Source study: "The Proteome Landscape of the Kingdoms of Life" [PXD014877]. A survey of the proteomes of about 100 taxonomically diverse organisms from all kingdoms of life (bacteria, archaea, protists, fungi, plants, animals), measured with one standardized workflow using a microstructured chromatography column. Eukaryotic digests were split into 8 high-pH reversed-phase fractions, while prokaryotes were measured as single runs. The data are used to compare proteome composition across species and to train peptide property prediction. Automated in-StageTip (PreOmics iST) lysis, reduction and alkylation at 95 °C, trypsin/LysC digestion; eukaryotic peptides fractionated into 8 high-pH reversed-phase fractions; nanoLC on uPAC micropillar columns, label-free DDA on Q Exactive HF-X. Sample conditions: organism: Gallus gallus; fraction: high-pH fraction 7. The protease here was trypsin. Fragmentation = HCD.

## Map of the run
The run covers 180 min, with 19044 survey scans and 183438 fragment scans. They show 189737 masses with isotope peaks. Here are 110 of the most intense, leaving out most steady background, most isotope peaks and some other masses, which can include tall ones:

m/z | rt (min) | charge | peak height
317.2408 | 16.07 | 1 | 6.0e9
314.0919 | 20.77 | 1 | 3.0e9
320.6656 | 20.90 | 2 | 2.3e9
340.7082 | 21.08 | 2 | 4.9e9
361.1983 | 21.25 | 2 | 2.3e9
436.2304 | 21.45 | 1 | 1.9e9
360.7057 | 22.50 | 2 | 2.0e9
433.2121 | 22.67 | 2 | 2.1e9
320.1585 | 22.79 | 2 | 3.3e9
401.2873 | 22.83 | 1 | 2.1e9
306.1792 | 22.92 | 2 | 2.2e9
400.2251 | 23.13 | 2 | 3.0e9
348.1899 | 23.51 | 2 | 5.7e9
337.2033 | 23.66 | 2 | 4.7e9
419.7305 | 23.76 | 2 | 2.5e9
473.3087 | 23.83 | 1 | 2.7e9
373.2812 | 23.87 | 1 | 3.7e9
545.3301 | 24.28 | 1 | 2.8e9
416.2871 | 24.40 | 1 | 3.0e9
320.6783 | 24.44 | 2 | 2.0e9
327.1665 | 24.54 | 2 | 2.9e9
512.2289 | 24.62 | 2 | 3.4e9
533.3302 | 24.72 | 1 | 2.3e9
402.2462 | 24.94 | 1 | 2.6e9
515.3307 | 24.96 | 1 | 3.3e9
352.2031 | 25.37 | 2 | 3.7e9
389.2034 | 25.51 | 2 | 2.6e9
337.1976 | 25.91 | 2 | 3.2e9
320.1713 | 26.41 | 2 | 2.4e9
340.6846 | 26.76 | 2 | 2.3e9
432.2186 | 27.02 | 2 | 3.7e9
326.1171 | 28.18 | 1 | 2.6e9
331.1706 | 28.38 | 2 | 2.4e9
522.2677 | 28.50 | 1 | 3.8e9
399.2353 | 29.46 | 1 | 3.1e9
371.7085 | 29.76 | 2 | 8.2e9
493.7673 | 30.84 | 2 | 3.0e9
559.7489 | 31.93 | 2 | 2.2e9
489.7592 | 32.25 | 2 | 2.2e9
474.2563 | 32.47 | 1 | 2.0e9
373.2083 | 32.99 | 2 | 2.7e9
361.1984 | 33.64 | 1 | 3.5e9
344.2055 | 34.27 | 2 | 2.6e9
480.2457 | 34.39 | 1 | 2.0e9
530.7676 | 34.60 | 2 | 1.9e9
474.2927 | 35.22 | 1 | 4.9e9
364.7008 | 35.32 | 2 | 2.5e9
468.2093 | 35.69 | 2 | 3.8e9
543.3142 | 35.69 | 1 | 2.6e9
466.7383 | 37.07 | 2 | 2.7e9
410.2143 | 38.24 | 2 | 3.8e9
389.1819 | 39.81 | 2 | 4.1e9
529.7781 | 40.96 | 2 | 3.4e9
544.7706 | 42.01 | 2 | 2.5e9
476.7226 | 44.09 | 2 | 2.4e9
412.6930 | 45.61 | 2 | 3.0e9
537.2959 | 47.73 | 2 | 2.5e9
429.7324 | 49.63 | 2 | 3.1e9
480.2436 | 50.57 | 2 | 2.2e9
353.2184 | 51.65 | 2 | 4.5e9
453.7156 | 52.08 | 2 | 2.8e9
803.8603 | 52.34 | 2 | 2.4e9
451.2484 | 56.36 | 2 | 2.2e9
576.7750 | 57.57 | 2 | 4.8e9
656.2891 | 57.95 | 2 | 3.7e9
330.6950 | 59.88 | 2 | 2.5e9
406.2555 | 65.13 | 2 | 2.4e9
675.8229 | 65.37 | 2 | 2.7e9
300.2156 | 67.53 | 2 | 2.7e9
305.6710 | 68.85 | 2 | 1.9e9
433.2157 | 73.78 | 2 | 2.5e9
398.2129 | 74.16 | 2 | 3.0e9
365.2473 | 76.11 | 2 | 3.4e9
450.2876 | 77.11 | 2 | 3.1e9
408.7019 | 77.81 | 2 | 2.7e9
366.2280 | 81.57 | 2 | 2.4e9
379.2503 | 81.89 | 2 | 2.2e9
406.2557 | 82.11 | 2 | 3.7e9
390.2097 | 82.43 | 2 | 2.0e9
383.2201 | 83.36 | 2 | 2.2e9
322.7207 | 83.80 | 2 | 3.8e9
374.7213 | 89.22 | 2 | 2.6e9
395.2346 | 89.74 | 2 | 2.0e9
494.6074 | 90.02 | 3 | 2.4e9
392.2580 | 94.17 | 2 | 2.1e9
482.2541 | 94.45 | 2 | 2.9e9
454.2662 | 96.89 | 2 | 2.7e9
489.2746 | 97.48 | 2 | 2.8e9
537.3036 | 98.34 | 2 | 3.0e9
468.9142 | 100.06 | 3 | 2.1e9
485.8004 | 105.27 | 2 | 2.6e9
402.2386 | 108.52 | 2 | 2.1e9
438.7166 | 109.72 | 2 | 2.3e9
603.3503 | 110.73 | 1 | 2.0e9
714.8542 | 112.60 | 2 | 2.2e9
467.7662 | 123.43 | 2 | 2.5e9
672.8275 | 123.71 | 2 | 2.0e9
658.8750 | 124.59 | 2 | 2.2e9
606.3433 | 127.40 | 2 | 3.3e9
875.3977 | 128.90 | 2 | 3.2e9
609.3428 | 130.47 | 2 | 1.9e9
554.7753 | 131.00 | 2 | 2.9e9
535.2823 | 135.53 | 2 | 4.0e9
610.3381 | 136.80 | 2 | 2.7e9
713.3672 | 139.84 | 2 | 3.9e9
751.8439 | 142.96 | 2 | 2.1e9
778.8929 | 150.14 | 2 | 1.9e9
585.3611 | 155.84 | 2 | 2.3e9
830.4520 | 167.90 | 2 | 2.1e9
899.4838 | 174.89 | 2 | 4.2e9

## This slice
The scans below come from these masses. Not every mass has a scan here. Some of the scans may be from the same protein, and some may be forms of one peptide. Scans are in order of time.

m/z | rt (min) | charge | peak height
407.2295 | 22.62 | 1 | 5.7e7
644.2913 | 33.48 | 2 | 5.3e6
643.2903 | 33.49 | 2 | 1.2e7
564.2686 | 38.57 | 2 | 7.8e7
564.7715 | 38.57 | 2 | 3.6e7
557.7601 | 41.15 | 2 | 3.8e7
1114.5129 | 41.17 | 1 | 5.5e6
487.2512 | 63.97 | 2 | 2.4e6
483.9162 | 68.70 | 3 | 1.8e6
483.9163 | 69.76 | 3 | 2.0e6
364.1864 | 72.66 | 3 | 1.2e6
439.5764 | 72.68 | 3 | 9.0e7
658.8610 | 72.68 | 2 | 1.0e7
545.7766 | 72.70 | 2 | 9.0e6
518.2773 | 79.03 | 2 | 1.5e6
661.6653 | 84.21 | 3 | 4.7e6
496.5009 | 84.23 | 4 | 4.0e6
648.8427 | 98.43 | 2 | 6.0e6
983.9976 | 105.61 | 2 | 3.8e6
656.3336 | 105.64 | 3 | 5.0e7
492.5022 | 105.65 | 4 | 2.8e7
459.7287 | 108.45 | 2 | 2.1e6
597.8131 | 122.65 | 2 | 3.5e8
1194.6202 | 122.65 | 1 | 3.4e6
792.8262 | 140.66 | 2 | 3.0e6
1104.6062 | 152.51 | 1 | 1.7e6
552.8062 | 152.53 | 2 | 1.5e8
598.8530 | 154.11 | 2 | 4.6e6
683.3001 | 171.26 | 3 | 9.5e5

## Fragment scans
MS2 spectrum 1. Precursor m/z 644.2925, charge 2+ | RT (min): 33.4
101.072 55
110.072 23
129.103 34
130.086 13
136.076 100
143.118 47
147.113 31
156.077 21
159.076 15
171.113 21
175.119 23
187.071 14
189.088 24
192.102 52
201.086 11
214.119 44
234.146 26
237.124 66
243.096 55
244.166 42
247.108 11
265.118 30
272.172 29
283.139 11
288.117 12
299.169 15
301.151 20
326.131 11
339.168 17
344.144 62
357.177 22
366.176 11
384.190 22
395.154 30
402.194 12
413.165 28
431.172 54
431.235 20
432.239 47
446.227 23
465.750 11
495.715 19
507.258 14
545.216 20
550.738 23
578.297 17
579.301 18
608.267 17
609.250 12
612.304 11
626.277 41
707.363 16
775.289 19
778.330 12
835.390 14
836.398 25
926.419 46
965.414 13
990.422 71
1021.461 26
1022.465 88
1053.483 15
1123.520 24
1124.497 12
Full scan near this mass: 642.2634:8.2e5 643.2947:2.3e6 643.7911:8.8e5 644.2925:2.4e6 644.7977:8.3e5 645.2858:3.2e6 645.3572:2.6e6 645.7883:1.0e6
Peak identities: 101.072: Q immonium, 129.103: y1-H2O, 130.086: y1-NH3, 136.076: Y immonium, 147.113: y1, 237.124: a2, 247.108: b2-H2O, 265.118: b2, 507.258: y4, 578.297: y5, 579.301: y5 iso1, 835.390: y7, 836.398: y7 iso1, 1021.461: y9, 1022.465: y9 iso1
Call: YTGEEQAC(+57.02)TVK with an M+2 precursor [85%]
Source protein: Fibronectin type III domain-containing protein 3B (FNDC3B, A0A8V0Z6T3)

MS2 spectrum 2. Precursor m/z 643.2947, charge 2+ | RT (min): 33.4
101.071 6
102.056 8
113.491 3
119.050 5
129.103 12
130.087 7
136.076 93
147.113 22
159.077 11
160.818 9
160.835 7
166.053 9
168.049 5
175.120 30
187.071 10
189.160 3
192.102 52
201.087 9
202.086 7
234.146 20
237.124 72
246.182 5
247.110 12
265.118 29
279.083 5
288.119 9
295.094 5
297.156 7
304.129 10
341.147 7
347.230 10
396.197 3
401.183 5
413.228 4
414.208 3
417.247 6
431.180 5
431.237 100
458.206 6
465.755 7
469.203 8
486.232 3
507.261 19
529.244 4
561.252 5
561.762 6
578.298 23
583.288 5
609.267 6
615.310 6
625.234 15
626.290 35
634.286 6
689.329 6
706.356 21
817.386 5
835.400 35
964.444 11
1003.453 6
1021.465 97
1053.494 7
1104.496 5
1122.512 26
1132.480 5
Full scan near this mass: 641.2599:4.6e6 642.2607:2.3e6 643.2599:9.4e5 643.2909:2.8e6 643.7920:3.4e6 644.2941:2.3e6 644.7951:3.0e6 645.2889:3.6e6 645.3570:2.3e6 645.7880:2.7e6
Peak identities: 101.071: Q immonium, 102.056: E immonium, 129.103: y1-H2O, 130.087: y1-NH3, 136.076: Y immonium, 147.113: y1, 159.077: int TG, 187.071: int GE, 237.124: a2, 246.182: y2, 247.110: b2-H2O, 265.118: b2, 288.119: int TGE, 304.129: b3-H2O, 347.230: y3, 507.261: y4, 561.762: y10(2+), 578.298: y5, 634.286: precursor-H2O(2+), 689.329: y6-NH3, 706.356: y6, 817.386: y7-H2O, 835.400: y7, 964.444: y8, 1003.453: y9-H2O, 1021.465: y9, 1104.496: y10-H2O, 1122.512: y10
Call: YTGEEQAC(+57.02)TVK [90%]
Source protein: Fibronectin type III domain-containing protein 3B (FNDC3B, A0A8V0Z6T3)

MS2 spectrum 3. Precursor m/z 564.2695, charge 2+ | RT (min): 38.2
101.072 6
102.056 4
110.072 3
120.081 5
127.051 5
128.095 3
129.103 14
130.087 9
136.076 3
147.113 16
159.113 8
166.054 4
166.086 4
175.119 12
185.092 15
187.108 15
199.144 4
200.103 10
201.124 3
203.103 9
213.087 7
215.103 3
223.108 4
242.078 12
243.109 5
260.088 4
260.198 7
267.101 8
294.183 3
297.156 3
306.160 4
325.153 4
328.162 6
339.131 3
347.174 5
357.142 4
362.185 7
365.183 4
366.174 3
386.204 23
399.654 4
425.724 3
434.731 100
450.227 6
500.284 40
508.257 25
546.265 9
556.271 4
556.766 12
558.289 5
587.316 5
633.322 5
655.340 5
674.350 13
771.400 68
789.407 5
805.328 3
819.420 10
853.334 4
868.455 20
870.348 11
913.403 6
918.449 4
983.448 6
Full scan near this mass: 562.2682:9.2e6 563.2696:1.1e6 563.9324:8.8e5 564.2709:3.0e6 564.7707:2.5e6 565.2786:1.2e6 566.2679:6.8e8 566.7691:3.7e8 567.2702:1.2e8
Peak identities: 102.056: E immonium, 127.051: b2-H2O, 175.119: y1, 185.092: int PS, 213.087: int DP, 242.078: b3-H2O, 260.088: b3, 339.131: b4-H2O, 357.142: b4, 386.204: y7(2+), 425.724: y8-H2O(2+), 434.731: y8(2+), 500.284: y4, 587.316: y5, 674.350: y6, 771.400: y7, 868.455: y8
Call: GSDPPSSPVER [98%]
Source protein: Zinc finger C3HC-type containing 1 (ZC3HC1, A0A8V0XQU1)

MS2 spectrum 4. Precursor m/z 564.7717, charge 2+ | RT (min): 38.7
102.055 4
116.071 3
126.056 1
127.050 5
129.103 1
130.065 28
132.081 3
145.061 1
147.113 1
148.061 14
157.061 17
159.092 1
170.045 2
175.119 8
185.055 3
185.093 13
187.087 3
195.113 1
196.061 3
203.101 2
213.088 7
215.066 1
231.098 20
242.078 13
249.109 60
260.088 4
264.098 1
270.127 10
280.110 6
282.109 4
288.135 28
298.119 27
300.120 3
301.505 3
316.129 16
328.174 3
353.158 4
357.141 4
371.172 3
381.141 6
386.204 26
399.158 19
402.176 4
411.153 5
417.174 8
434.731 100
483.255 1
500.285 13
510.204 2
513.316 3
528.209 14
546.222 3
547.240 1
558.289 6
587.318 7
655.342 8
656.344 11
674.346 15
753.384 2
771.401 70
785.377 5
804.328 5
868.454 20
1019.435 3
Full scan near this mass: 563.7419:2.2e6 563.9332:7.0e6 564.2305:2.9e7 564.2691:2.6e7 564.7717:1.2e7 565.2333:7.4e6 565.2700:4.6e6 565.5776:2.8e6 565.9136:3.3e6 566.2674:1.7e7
Peak identities: 102.055: E immonium, 127.050: b2-H2O, 145.061: b2, 175.119: y1, 185.093: int PS, 195.113: int PP, 213.088: int DP, 242.078: b3-H2O, 260.088: b3, 282.109: int SDP-H2O, 300.120: int SDP, 357.141: b4, 386.204: y7(2+), 434.731: y8(2+), 483.255: y4-NH3, 500.285: y4, 587.318: y5, 656.344: y6-H2O, 674.346: y6, 753.384: y7-H2O, 771.401: y7, 868.454: y8
Call: GSDPPSSPVER with an M+1 precursor [99%]
Source protein: Zinc finger C3HC-type containing 1 (ZC3HC1, A0A8V0XQU1)

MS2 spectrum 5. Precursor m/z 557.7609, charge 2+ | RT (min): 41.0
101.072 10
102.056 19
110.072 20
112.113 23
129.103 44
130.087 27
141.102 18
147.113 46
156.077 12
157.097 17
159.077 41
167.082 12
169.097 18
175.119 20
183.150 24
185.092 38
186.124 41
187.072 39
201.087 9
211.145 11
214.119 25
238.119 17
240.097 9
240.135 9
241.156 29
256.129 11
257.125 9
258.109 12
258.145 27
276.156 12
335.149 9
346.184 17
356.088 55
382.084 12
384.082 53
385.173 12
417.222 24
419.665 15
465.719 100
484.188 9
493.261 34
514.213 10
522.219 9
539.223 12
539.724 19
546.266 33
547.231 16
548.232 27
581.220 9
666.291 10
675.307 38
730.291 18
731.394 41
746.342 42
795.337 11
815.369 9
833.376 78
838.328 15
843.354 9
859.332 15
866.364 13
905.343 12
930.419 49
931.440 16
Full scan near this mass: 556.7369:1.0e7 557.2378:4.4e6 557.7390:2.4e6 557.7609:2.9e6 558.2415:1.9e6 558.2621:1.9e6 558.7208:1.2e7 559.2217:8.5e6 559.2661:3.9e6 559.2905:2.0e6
Peak identities: 102.056: E immonium, 157.097: a2, 167.082: b2-H2O, 175.119: y1, 185.092: b2, 238.119: int APS-H2O, 240.097: int EAG-H2O, 256.129: int APS, 258.109: int EAG, 346.184: y4, 385.173: int PSAE, 417.222: y5, 465.719: y10(2+), 514.213: int PSAEE, 546.266: y6, 675.307: y7, 746.342: y8, 815.369: y9-H2O, 833.376: y9
Call: (+42.01)-AAPSAEEAGGGR [99%]
Source protein: Zinc finger C3HC-type containing 1 (ZC3HC1, A0A8V0XQU1)

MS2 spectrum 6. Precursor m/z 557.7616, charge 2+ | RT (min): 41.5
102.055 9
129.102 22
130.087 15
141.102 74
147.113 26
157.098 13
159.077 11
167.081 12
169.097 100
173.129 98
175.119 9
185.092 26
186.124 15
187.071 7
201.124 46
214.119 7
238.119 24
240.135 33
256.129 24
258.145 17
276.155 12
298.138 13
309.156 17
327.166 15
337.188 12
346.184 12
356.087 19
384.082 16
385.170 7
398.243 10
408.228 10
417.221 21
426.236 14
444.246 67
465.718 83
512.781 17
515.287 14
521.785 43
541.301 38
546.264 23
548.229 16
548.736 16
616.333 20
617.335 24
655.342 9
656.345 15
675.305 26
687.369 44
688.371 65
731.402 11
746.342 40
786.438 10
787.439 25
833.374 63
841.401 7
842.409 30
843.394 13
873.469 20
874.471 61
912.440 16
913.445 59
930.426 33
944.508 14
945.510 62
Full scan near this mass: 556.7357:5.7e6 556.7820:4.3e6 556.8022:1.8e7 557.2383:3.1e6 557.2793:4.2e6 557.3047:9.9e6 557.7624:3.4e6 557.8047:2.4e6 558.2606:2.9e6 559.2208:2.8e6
Same precursor as scan 5. The peaks in common include that scan's y1, y4, y5, y6, y7, y8, y9 and y10(2+).
Peak identities: 102.055: E immonium, 157.098: a2, 167.081: b2-H2O, 175.119: y1, 185.092: b2, 238.119: int APS-H2O, 256.129: int APS, 346.184: y4, 385.170: int PSAE, 417.221: y5, 465.718: y10(2+), 546.264: y6, 675.305: y7, 746.342: y8, 833.374: y9, 930.426: y10
Call: (+42.01)-AAPSAEEAGGGR [99%]
Source protein: Zinc finger C3HC-type containing 1 (ZC3HC1, A0A8V0XQU1)
Apparently also in the isolation window: APASVATAPAEK, 2+, precursor 556.80. Ions: 147.113: y1, 169.097: b2, 240.135: b3, 276.155: y2, 327.166: b4, 426.236: b5, 444.246: y4, 515.287: y5, 616.333: y6, 687.369: y7, 786.438: y8, 873.469: y9, 944.508: y10

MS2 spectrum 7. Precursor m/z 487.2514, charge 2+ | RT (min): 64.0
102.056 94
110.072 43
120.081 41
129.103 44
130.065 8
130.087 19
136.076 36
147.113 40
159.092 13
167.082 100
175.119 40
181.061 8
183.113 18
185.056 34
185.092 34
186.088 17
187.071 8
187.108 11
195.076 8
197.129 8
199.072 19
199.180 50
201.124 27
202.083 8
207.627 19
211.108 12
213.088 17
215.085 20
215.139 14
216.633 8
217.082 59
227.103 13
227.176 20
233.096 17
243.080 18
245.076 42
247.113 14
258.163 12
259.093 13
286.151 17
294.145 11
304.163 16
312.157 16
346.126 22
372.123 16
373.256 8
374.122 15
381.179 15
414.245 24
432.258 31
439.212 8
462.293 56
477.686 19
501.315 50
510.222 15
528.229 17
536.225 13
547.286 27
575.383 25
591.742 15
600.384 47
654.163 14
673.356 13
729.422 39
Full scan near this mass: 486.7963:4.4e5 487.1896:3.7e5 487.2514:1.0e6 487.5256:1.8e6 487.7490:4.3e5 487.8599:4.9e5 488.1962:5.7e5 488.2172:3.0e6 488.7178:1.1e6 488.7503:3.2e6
Peak identities: 102.056: a1, 175.119: y1, 217.082: a2, 245.076: b2, 346.126: a3, 374.122: b3, 501.315: y4, 600.384: y5, 729.422: y6
Call: EDEVLNVR [50%]
Source protein: ATM-like protein (T19K4.210, O65645, Arabidopsis thaliana), if the peptide is right

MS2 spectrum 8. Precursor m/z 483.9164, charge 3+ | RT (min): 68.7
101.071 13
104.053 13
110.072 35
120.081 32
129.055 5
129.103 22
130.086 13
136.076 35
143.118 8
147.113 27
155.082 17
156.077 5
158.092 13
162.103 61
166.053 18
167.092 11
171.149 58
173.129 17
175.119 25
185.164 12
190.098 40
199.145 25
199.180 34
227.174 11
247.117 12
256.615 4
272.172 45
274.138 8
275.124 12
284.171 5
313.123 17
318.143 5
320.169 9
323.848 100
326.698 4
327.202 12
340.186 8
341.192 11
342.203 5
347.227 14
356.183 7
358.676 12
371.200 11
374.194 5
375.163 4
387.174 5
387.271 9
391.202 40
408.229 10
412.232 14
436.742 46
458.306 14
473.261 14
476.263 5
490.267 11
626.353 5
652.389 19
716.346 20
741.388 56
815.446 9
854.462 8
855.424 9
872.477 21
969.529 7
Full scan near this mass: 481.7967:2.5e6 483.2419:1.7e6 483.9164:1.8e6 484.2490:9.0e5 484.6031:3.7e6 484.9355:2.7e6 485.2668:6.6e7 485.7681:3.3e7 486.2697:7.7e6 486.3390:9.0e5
Peak identities: 101.071: Q immonium, 104.053: M immonium, 110.072: H immonium, 129.103: y1-H2O, 130.086: y1-NH3, 147.113: y1, 275.124: b2, 327.202: y3-CH4SO, 356.183: b3-H2O, 358.676: b6(2+), 374.194: b3, 391.202: y3, 473.261: b4, 490.267: y4, 716.346: b6
Call: HHVVQDMLVPM(+15.99)K [99%]
Source protein: Delta(24)-sterol reductase (DHCR24, A0A8V0ZY51)

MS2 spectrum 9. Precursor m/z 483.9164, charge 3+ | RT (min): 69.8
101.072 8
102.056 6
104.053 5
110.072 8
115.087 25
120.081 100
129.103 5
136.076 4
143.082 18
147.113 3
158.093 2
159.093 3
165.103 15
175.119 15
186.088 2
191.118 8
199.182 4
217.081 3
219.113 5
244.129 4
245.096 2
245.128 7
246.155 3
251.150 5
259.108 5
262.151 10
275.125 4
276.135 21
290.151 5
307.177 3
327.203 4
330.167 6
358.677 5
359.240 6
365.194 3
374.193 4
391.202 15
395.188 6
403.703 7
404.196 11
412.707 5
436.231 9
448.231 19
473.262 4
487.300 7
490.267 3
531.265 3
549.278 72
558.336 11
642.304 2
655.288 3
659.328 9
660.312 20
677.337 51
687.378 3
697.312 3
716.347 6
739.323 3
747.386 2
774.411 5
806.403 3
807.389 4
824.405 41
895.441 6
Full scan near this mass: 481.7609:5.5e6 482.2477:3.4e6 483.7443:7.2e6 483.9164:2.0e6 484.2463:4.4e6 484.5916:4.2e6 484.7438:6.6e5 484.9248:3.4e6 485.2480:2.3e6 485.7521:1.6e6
Same precursor as scan 8. Recurring here: scan 8's b2, b3, b4, b6, b6(2+), y1, y3 and y4.
Peak identities: 101.072: Q immonium, 104.053: M immonium, 110.072: H immonium, 129.103: y1-H2O, 147.113: y1, 275.125: b2, 327.203: y3-CH4SO, 358.677: b6(2+), 374.193: b3, 391.202: y3, 473.262: b4, 490.267: y4, 716.347: b6
Call: HHVVQDMLVPM(+15.99)K [75%]
Source protein: Delta(24)-sterol reductase (DHCR24, A0A8V0ZY51), if the peptide is right

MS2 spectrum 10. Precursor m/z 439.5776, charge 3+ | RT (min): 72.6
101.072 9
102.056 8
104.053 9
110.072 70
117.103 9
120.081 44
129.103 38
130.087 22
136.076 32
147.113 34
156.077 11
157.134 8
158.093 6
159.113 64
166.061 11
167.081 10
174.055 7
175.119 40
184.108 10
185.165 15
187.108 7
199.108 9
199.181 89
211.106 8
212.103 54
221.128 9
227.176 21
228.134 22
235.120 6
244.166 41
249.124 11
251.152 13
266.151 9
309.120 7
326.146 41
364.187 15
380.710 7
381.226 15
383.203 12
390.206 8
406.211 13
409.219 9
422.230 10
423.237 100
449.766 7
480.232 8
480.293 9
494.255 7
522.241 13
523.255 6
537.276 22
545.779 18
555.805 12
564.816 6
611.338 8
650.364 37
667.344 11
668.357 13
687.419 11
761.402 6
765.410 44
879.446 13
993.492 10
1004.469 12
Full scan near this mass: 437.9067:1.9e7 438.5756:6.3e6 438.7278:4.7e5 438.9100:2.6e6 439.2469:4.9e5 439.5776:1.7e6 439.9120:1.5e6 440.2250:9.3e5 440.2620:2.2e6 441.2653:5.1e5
Peak identities: 104.053: M immonium, 110.072: H immonium, 129.103: y1-H2O, 130.087: y1-NH3, 147.113: y1, 199.181: a2, 227.176: b2, 244.166: y2, 326.146: int PNN, 364.187: y10(3+), 381.226: y3, 383.203: y7(2+), 480.293: y4, 537.276: b10(2+), 545.779: y10(2+), 611.338: y5, 668.357: y6, 765.410: y7, 879.446: y8, 993.492: y9
Call: LLPNNPGMVHPK [99%]
Source protein: Delta(24)-sterol reductase (DHCR24, A0A8V0ZY51)

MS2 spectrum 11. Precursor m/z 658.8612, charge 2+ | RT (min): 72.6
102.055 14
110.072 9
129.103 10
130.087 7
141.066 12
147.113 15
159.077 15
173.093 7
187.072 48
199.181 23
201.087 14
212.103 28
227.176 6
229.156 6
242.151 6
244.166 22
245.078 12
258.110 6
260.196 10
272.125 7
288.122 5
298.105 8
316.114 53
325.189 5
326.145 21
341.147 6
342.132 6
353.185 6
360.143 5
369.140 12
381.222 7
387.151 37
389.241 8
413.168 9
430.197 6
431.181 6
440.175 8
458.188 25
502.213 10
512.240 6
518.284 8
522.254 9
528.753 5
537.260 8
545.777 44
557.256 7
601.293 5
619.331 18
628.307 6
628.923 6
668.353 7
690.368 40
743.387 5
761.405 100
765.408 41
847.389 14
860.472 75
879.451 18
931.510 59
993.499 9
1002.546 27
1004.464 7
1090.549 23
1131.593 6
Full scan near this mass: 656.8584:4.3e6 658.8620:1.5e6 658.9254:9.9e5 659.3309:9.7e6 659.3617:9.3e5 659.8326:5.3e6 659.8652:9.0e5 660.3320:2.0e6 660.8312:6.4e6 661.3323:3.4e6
Same neutral mass as scan 10, in a different charge state and at about the same time. Recurring here: that scan's y1, y2, y3, y6, y7, y8, y9 and y10(2+).
Peak identities: 110.072: H immonium, 129.103: y1-H2O, 130.087: y1-NH3, 147.113: y1, 199.181: a2, 227.176: b2, 244.166: y2, 325.189: int LPN, 326.145: int PNN, 381.222: y3, 522.254: int PGMVH, 537.260: y10-NH3(2+), 545.777: y10(2+), 668.353: y6, 765.408: y7, 879.451: y8, 993.499: y9, 1090.549: y10
Call: LLPNNPGMVHPK [99%]
Source protein: Delta(24)-sterol reductase (DHCR24, A0A8V0ZY51)

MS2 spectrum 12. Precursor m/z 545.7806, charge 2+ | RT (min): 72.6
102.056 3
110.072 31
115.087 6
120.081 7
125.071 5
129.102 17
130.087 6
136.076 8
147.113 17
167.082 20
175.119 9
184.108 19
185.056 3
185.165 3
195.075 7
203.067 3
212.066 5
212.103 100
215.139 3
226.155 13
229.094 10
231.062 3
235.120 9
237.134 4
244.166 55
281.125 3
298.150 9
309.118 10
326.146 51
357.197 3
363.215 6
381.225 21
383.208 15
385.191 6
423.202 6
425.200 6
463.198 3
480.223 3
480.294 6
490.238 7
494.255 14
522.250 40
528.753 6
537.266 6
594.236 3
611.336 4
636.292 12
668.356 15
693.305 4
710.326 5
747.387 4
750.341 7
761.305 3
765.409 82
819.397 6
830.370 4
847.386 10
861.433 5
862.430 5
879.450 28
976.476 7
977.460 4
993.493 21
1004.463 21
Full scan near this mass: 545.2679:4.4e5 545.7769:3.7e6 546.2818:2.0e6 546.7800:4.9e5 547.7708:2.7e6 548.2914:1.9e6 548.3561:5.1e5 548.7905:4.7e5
Against scan 11, the neutral mass is about 226.16 Da lighter. The two peak together, so the shorter may have broken off the longer in the ion source. Shared peaks include that scan's y1, y2, y3, y6, y7, y8 and y9.
Peak identities: 110.072: H immonium, 129.102: y1-H2O, 130.087: y1-NH3, 147.113: y1, 184.108: a2, 195.075: b2-NH3, 212.103: b2, 226.155: y2-H2O, 229.094: int NN, 235.120: int HP, 237.134: int VH, 244.166: y2, 298.150: a3, 309.118: b3-NH3, 326.146: b3, 363.215: y3-H2O, 381.225: y3, 383.208: y7(2+), 385.191: int PGMV, 423.202: b4, 425.200: int GMVH, 463.198: b5-NH3, 480.223: b5, 480.294: y4, 522.250: int PGMVH, 537.266: precursor-NH3(2+), 594.236: b6-NH3, 611.336: y5, 668.356: y6, 693.305: b7-NH3, 710.326: b7, 765.409: y7, 819.397: a8, 830.370: b8-NH3, 847.386: b8, 862.430: y8-NH3, 879.450: y8, 976.476: y9-NH3, 993.493: y9
Call: PNNPGMVHPK [90%]
Source protein: Delta(24)-sterol reductase (DHCR24, A0A8V0ZY51)

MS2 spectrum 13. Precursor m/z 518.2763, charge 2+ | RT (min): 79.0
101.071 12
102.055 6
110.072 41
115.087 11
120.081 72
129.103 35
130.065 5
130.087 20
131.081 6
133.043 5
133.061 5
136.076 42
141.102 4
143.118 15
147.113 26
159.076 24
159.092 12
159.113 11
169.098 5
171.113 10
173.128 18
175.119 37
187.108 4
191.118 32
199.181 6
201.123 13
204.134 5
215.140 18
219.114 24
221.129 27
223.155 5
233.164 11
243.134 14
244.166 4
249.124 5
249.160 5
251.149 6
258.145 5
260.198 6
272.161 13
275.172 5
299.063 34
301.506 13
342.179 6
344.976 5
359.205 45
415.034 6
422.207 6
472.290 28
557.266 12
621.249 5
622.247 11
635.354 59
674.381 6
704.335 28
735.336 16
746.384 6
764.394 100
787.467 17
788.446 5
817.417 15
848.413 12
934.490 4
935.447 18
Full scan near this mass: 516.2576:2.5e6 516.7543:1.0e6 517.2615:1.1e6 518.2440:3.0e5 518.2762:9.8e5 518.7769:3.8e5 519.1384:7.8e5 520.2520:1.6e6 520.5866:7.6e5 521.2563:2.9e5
Peak identities: 102.055: E immonium, 131.081: a2, 136.076: Y immonium, 159.076: b2, 175.119: y1, 244.166: a3, 272.161: b3, 342.179: y3-NH3, 359.205: y3, 472.290: y4, 635.354: y5, 746.384: y6-H2O, 764.394: y6
Call: TGIEYIPSR [99%]
Source protein: Delta(24)-sterol reductase (DHCR24, A0A8V0ZY51)

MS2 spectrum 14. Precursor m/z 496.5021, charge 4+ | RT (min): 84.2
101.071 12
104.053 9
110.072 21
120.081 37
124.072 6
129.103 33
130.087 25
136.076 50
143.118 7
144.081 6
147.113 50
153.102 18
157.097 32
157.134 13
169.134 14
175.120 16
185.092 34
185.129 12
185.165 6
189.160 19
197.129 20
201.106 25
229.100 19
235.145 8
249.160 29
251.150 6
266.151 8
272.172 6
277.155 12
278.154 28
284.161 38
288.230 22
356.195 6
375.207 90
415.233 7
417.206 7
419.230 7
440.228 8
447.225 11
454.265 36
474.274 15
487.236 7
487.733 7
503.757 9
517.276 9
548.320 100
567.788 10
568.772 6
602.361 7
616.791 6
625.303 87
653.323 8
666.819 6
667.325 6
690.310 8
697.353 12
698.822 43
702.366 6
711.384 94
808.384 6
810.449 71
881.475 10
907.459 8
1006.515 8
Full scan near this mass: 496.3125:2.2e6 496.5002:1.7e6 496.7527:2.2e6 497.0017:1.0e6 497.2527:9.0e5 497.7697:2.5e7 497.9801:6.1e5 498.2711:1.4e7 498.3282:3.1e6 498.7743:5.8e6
Compared with scan 8, this peptide measures about 533.25 Da heavier. Shared peaks include scan 8's y1. Moved by the same mass, divided by the ion's charge: scan 8's b2 to 808.384 (b6 here), b4 to 1006.515 (b8 here), b6(2+) to 625.303 (b10(2+) here).
Peak identities: 101.071: Q immonium, 104.053: M immonium, 110.072: H immonium, 129.103: y1-H2O, 130.087: y1-NH3, 136.076: Y immonium, 147.113: y1, 249.160: a2, 277.155: b2, 278.154: y2, 375.207: y3, 417.206: b10(3+), 474.274: y4, 503.757: b8(2+), 567.788: b9(2+), 616.791: b10-NH3(2+), 625.303: b10(2+), 690.310: b11-NH3(2+), 698.822: b11(2+), 808.384: b6, 1006.515: b8
Call: LYEQHHVVQDM(+15.99)LVPMK [99%]
Source protein: Delta(24)-sterol reductase (DHCR24, A0A8V0ZY51)

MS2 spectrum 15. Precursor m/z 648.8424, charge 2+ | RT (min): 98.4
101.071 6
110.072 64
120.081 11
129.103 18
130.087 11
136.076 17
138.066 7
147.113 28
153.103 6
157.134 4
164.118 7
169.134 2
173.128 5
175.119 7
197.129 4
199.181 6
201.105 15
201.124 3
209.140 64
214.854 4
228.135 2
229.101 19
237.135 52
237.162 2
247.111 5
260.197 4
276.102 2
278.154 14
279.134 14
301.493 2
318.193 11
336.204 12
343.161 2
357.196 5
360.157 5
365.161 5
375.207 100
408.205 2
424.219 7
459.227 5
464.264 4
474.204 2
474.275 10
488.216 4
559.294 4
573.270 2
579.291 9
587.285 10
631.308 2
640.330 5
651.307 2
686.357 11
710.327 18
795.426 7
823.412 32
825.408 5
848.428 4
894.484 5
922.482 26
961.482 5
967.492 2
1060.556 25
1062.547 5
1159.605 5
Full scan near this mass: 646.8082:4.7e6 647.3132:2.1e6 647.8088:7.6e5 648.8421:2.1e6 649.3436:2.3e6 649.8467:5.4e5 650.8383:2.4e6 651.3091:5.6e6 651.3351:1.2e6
Relative to scan 14, the neutral mass is about 686.31 Da lighter. The peaks in common include scan 14's y1, y2, y3 and y4.
Peak identities: 101.071: Q immonium, 110.072: H immonium, 129.103: y1-H2O, 130.087: y1-NH3, 147.113: y1, 169.134: int VP-CO, 197.129: int VP, 201.105: int PM-CO, 209.140: a2, 228.135: int VQ, 229.101: int PM, 237.135: b2, 278.154: y2, 318.193: b3-H2O, 336.204: b3, 343.161: int VQD, 357.196: y3-H2O, 360.157: int DML, 375.207: y3, 459.227: int DMLV, 464.264: b4, 474.204: int VQDM, 474.275: y4, 488.216: int QDML, 579.291: b5, 640.330: precursor-NH3(2+), 710.327: b6, 823.412: b7, 894.484: a8, 922.482: b8, 961.482: y8, 1060.556: y9
Call: HVVQDMLVPMK [99%]
Source protein: Delta(24)-sterol reductase (DHCR24, A0A8V0ZY51)

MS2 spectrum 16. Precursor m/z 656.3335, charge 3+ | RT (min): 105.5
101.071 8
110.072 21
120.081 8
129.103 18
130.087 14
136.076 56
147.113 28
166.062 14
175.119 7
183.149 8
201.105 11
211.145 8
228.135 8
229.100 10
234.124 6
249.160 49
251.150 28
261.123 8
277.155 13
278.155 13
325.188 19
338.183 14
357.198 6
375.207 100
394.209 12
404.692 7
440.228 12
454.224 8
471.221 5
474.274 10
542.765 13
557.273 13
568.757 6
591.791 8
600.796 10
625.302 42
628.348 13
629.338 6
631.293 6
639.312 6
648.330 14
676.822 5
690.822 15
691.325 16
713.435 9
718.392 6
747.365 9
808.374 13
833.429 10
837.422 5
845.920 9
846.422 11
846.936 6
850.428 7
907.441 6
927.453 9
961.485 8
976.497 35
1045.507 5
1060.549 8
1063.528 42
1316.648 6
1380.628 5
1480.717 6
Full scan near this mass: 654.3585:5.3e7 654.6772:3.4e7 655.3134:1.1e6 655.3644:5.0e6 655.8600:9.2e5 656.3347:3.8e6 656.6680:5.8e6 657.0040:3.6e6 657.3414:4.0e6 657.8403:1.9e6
Against scan 14, the neutral mass is about 16.00 Da lighter. Recurring here: that scan's b2, b6, b10(2+), y1, y2, y3 and y4. Shifted by that mass, divided by the ion's charge: that scan's b11(2+) to 690.822.
Peak identities: 101.071: Q immonium, 110.072: H immonium, 129.103: y1-H2O, 130.087: y1-NH3, 136.076: Y immonium, 147.113: y1, 201.105: int PM-CO, 228.135: int VQ, 229.100: int PM, 249.160: a2, 261.123: y2-NH3, 277.155: b2, 278.155: y2, 357.198: y3-H2O, 375.207: y3, 404.692: b6(2+), 454.224: b7(2+), 474.274: y4, 625.302: b10(2+), 690.822: b11(2+), 691.325: b11(2+) iso1, 718.392: y6, 747.365: b12(2+), 808.374: b6, 833.429: y7, 845.920: y14(2+), 846.422: y14(2+) iso1, 907.441: b7, 927.453: y15(2+), 961.485: y8, 1060.549: y9, 1380.628: b11
Call: LYEQHHVVQDMLVPMK [99%]
Source protein: Delta(24)-sterol reductase (DHCR24, A0A8V0ZY51)

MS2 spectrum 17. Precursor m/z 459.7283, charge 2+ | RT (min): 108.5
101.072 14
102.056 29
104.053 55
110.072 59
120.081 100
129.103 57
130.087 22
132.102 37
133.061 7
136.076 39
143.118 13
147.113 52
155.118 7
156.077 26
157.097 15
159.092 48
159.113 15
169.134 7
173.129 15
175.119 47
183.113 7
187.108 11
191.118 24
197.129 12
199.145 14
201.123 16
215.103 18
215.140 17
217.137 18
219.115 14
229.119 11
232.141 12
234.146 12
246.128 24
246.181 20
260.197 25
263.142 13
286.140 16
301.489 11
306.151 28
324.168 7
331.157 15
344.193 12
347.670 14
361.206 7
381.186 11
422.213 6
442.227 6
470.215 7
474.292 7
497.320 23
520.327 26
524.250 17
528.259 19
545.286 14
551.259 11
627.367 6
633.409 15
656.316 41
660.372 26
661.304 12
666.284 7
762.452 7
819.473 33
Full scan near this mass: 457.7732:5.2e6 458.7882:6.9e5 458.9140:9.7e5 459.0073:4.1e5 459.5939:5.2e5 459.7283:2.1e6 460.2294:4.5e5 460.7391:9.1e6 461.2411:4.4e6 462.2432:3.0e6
Peak identities: 101.072: Q immonium, 104.053: M immonium, 110.072: H immonium, 120.081: F immonium, 132.102: y1, 159.113: a2, 187.108: b2, 263.142: y2, 324.168: b3, 381.186: b4, 470.215: int HGFQ, 528.259: b5, 656.316: b6
Call: SVHGFQML [80%]
Source protein: Delta(24)-sterol reductase (DHCR24, A0A8V0ZY51), if the peptide is right

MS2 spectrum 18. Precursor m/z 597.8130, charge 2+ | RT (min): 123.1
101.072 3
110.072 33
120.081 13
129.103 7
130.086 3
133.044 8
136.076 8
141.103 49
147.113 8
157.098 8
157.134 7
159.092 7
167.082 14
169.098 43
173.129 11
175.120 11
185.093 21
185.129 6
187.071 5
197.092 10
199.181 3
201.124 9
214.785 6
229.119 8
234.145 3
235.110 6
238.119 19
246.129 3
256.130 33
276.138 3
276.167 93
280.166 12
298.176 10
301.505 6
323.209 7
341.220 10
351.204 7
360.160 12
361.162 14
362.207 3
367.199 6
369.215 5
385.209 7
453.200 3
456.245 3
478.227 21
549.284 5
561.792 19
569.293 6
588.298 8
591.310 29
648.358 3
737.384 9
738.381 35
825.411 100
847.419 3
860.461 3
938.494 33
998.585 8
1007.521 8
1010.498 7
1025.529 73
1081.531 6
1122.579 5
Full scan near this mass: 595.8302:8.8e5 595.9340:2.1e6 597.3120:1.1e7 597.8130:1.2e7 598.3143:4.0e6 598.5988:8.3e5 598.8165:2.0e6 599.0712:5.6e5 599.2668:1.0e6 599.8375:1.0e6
Peak identities: 120.081: F immonium, 141.103: a2, 157.098: int PS-CO, 167.082: int PS-H2O, 169.098: b2, 173.129: int SL-CO, 175.120: y1, 185.093: int PS, 201.124: int SL, 235.110: int SF, 238.119: b3-H2O, 256.130: b3, 276.167: y2, 280.166: int PSL-H2O, 298.176: int PSL, 341.220: a4, 351.204: b4-H2O, 369.215: b4, 385.209: int PSLS, 456.245: b5, 478.227: y4, 561.792: y10(2+), 591.310: y5, 738.381: y6, 825.411: y7, 938.494: y8, 1007.521: y9-H2O, 1025.529: y9, 1122.579: y10
Call: APSLSFLSDTR with an M+1 precursor [99%]
Source protein: Fibronectin type III domain-containing protein 3B (FNDC3B, A0A8V0Z6T3)

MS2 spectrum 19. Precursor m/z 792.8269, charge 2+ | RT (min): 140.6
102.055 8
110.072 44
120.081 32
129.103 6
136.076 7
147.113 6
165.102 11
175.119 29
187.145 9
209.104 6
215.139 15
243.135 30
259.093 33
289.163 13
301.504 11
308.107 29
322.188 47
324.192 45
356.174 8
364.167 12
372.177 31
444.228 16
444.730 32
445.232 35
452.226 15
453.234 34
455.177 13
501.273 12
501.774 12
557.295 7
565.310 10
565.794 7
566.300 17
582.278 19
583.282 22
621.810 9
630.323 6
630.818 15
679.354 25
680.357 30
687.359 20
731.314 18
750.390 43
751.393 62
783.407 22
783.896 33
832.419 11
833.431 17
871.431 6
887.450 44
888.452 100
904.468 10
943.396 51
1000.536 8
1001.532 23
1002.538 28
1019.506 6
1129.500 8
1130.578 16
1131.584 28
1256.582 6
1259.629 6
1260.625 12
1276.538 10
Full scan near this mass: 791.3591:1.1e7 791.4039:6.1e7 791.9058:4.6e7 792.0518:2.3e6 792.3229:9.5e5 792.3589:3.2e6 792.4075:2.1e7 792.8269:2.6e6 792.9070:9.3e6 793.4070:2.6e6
Peak identities: 120.081: F immonium, 175.119: y1, 308.107: b2, 455.177: b3, 731.314: y6, 943.396: y8, 1276.538: y10
Call: FC(+57.02)FWPDSPC(+57.02)PDR with an M+1 precursor [70%]
Source protein: Zinc finger C3HC-type containing 1 (ZC3HC1, A0A8V0XQU1), if the peptide is right

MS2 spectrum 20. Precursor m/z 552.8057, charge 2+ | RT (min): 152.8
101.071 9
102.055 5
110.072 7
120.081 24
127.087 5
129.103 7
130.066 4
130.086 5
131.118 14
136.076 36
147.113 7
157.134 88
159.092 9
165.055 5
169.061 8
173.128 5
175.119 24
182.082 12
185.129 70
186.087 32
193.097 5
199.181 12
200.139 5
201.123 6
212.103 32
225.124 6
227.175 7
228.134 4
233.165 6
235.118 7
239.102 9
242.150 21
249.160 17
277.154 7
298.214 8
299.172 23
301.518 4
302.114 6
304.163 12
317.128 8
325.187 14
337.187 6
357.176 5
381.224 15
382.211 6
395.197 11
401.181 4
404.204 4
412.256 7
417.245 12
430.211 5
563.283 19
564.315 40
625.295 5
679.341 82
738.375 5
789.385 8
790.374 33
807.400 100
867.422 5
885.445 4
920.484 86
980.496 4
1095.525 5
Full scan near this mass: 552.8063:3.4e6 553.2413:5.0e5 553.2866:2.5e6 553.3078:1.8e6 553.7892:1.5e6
Peak identities: 101.071: Q immonium, 102.055: E immonium, 120.081: F immonium, 157.134: a2, 175.119: y1, 185.129: b2, 199.181: int LL-CO, 227.175: int LL, 242.150: int LQ, 298.214: b3, 304.163: y2, 357.176: int LQD, 395.197: y6-H2O(2+), 404.204: y6(2+), 417.245: y3, 564.315: y4, 679.341: y5, 789.385: y6-H2O, 790.374: y6-NH3, 807.400: y6, 920.484: y7
Call: ALLQDFLER [99%]
Source protein: Zinc finger C3HC-type containing 1 (ZC3HC1, A0A8V0XQU1)
Apparently also in the isolation window: LYVWDLEIEDPHK, 3+, precursor 552.95. Ions: 147.113: y1, 277.154: b2, 381.224: y3, 625.295: y5, 738.375: y6, 867.422: y7

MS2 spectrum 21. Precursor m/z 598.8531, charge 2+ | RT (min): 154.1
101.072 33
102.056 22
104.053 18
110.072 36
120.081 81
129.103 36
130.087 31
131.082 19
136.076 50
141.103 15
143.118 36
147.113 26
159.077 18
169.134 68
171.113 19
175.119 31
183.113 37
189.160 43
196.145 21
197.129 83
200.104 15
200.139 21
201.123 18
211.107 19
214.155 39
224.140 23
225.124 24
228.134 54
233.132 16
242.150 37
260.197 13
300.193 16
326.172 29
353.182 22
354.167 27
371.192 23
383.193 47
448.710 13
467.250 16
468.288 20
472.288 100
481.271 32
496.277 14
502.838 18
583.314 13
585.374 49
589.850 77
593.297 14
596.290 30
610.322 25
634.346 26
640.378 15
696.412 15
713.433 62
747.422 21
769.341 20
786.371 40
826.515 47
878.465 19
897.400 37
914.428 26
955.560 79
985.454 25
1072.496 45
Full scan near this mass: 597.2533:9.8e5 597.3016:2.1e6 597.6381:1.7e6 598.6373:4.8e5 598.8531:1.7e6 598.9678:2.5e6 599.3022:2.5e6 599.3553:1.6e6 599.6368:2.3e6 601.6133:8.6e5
Peak identities: 101.072: a1, 102.056: E immonium, 175.119: y1, 214.155: a2, 224.140: b2-H2O, 225.124: b2-NH3, 242.150: b2, 353.182: b3-H2O, 354.167: b3-NH3, 371.192: b3, 467.250: b4-NH3, 472.288: y4, 585.374: y5, 589.850: precursor-H2O(2+), 696.412: y6-NH3, 713.433: y6, 826.515: y7, 955.560: y8
Call: QLELQLPSLR [99%]
Source protein: Zinc finger C3HC-type containing 1 (ZC3HC1, A0A8V0XQU1)

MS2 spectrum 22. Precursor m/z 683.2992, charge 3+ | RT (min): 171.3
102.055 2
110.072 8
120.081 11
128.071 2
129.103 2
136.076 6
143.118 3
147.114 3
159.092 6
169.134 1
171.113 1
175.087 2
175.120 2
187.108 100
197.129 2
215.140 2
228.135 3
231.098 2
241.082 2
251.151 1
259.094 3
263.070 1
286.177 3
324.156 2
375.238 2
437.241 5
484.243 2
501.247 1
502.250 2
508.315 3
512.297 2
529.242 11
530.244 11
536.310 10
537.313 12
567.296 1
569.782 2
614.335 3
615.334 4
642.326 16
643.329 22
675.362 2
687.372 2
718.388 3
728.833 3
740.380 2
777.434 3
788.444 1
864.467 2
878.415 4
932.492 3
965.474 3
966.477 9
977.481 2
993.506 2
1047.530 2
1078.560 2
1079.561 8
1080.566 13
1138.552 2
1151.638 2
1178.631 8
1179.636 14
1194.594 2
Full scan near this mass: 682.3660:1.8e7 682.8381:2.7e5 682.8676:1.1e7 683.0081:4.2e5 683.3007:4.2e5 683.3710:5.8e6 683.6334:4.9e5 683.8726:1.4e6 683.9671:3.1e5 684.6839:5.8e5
Peak identities: 102.055: a1, 110.072: H immonium, 120.081: F immonium, 136.076: Y immonium, 159.092: W immonium, 175.120: y1, 231.098: a2, 241.082: b2-H2O, 259.094: b2, 375.238: y3, 512.297: y4, 675.362: y5, 728.833: y12(2+), 788.444: y6, 932.492: y8, 1047.530: y9, 1194.594: y10
Call: EEFWDM(+15.99)FDGSLYHSLR [99%]
Source protein: Delta(24)-sterol reductase (DHCR24, A0A8V0ZY51)

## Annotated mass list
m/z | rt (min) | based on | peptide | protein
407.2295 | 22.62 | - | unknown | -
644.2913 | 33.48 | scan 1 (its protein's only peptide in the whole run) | YTGEEQAC(+57.02)TVK with an M+2 precursor | FNDC3B (rests on one peptide)
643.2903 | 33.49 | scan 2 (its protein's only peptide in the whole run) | YTGEEQAC(+57.02)TVK | FNDC3B (rests on one peptide)
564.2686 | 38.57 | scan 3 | GSDPPSSPVER | ZC3HC1
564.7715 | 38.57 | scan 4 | GSDPPSSPVER with an M+1 precursor | ZC3HC1
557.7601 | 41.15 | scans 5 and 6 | (+42.01)-AAPSAEEAGGGR | ZC3HC1
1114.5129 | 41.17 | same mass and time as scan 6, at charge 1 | (+42.01)-AAPSAEEAGGGR | ZC3HC1
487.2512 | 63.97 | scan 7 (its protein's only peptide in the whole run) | EDEVLNVR (only a guess) | T19K4.210, if the peptide is right (rests on one peptide)
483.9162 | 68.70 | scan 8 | HHVVQDMLVPM(+15.99)K | DHCR24
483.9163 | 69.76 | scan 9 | HHVVQDMLVPM(+15.99)K (uncertain) | DHCR24, if the peptide is right
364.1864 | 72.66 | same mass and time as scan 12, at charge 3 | PNNPGMVHPK | DHCR24
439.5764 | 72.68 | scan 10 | LLPNNPGMVHPK | DHCR24
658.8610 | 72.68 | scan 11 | LLPNNPGMVHPK | DHCR24
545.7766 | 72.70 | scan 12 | PNNPGMVHPK | DHCR24
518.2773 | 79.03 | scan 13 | TGIEYIPSR | DHCR24
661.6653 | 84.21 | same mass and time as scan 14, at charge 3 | LYEQHHVVQDM(+15.99)LVPMK | DHCR24
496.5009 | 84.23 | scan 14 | LYEQHHVVQDM(+15.99)LVPMK | DHCR24
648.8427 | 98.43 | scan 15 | HVVQDMLVPMK | DHCR24
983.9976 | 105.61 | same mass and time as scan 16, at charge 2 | LYEQHHVVQDMLVPMK | DHCR24
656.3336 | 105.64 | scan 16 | LYEQHHVVQDMLVPMK | DHCR24
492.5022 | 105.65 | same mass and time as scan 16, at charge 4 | LYEQHHVVQDMLVPMK | DHCR24
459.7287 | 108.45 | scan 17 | SVHGFQML (uncertain) | DHCR24, if the peptide is right
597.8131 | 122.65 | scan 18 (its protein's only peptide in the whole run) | APSLSFLSDTR with an M+1 precursor | FNDC3B (rests on one peptide)
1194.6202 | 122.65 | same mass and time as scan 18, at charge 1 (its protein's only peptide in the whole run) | APSLSFLSDTR with an M+1 precursor | FNDC3B (rests on one peptide)
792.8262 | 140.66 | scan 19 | FC(+57.02)FWPDSPC(+57.02)PDR with an M+1 precursor (uncertain) | ZC3HC1, if the peptide is right
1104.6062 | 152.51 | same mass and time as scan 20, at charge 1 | ALLQDFLER | ZC3HC1
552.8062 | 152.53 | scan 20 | ALLQDFLER | ZC3HC1
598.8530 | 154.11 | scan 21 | QLELQLPSLR | ZC3HC1
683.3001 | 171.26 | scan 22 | EEFWDM(+15.99)FDGSLYHSLR | DHCR24

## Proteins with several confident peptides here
- Scans 1, 2 and 18: 2 peptides of Fibronectin type III domain-containing protein 3B (FNDC3B, A0A8V0Z6T3). These scans cover residues 530-540 and 776-786 of its 1208 residues.
- Scans 3, 4, 5, 6, 20 and 21: 4 peptides of Zinc finger C3HC-type containing 1 (ZC3HC1, A0A8V0XQU1). These scans cover residues 2-13, 169-177, 183-192 and 339-349 of its 484 residues. Scan 19 may belong here too.
- Scans 8, 10, 11, 12, 13, 14, 15, 16 and 22: 7 peptides of Delta(24)-sterol reductase (DHCR24, A0A8V0ZY51). These scans cover residues 321-329, 381-396, 420-431 and 483-498 of its 520 residues. Scans 9 and 17 may belong here too.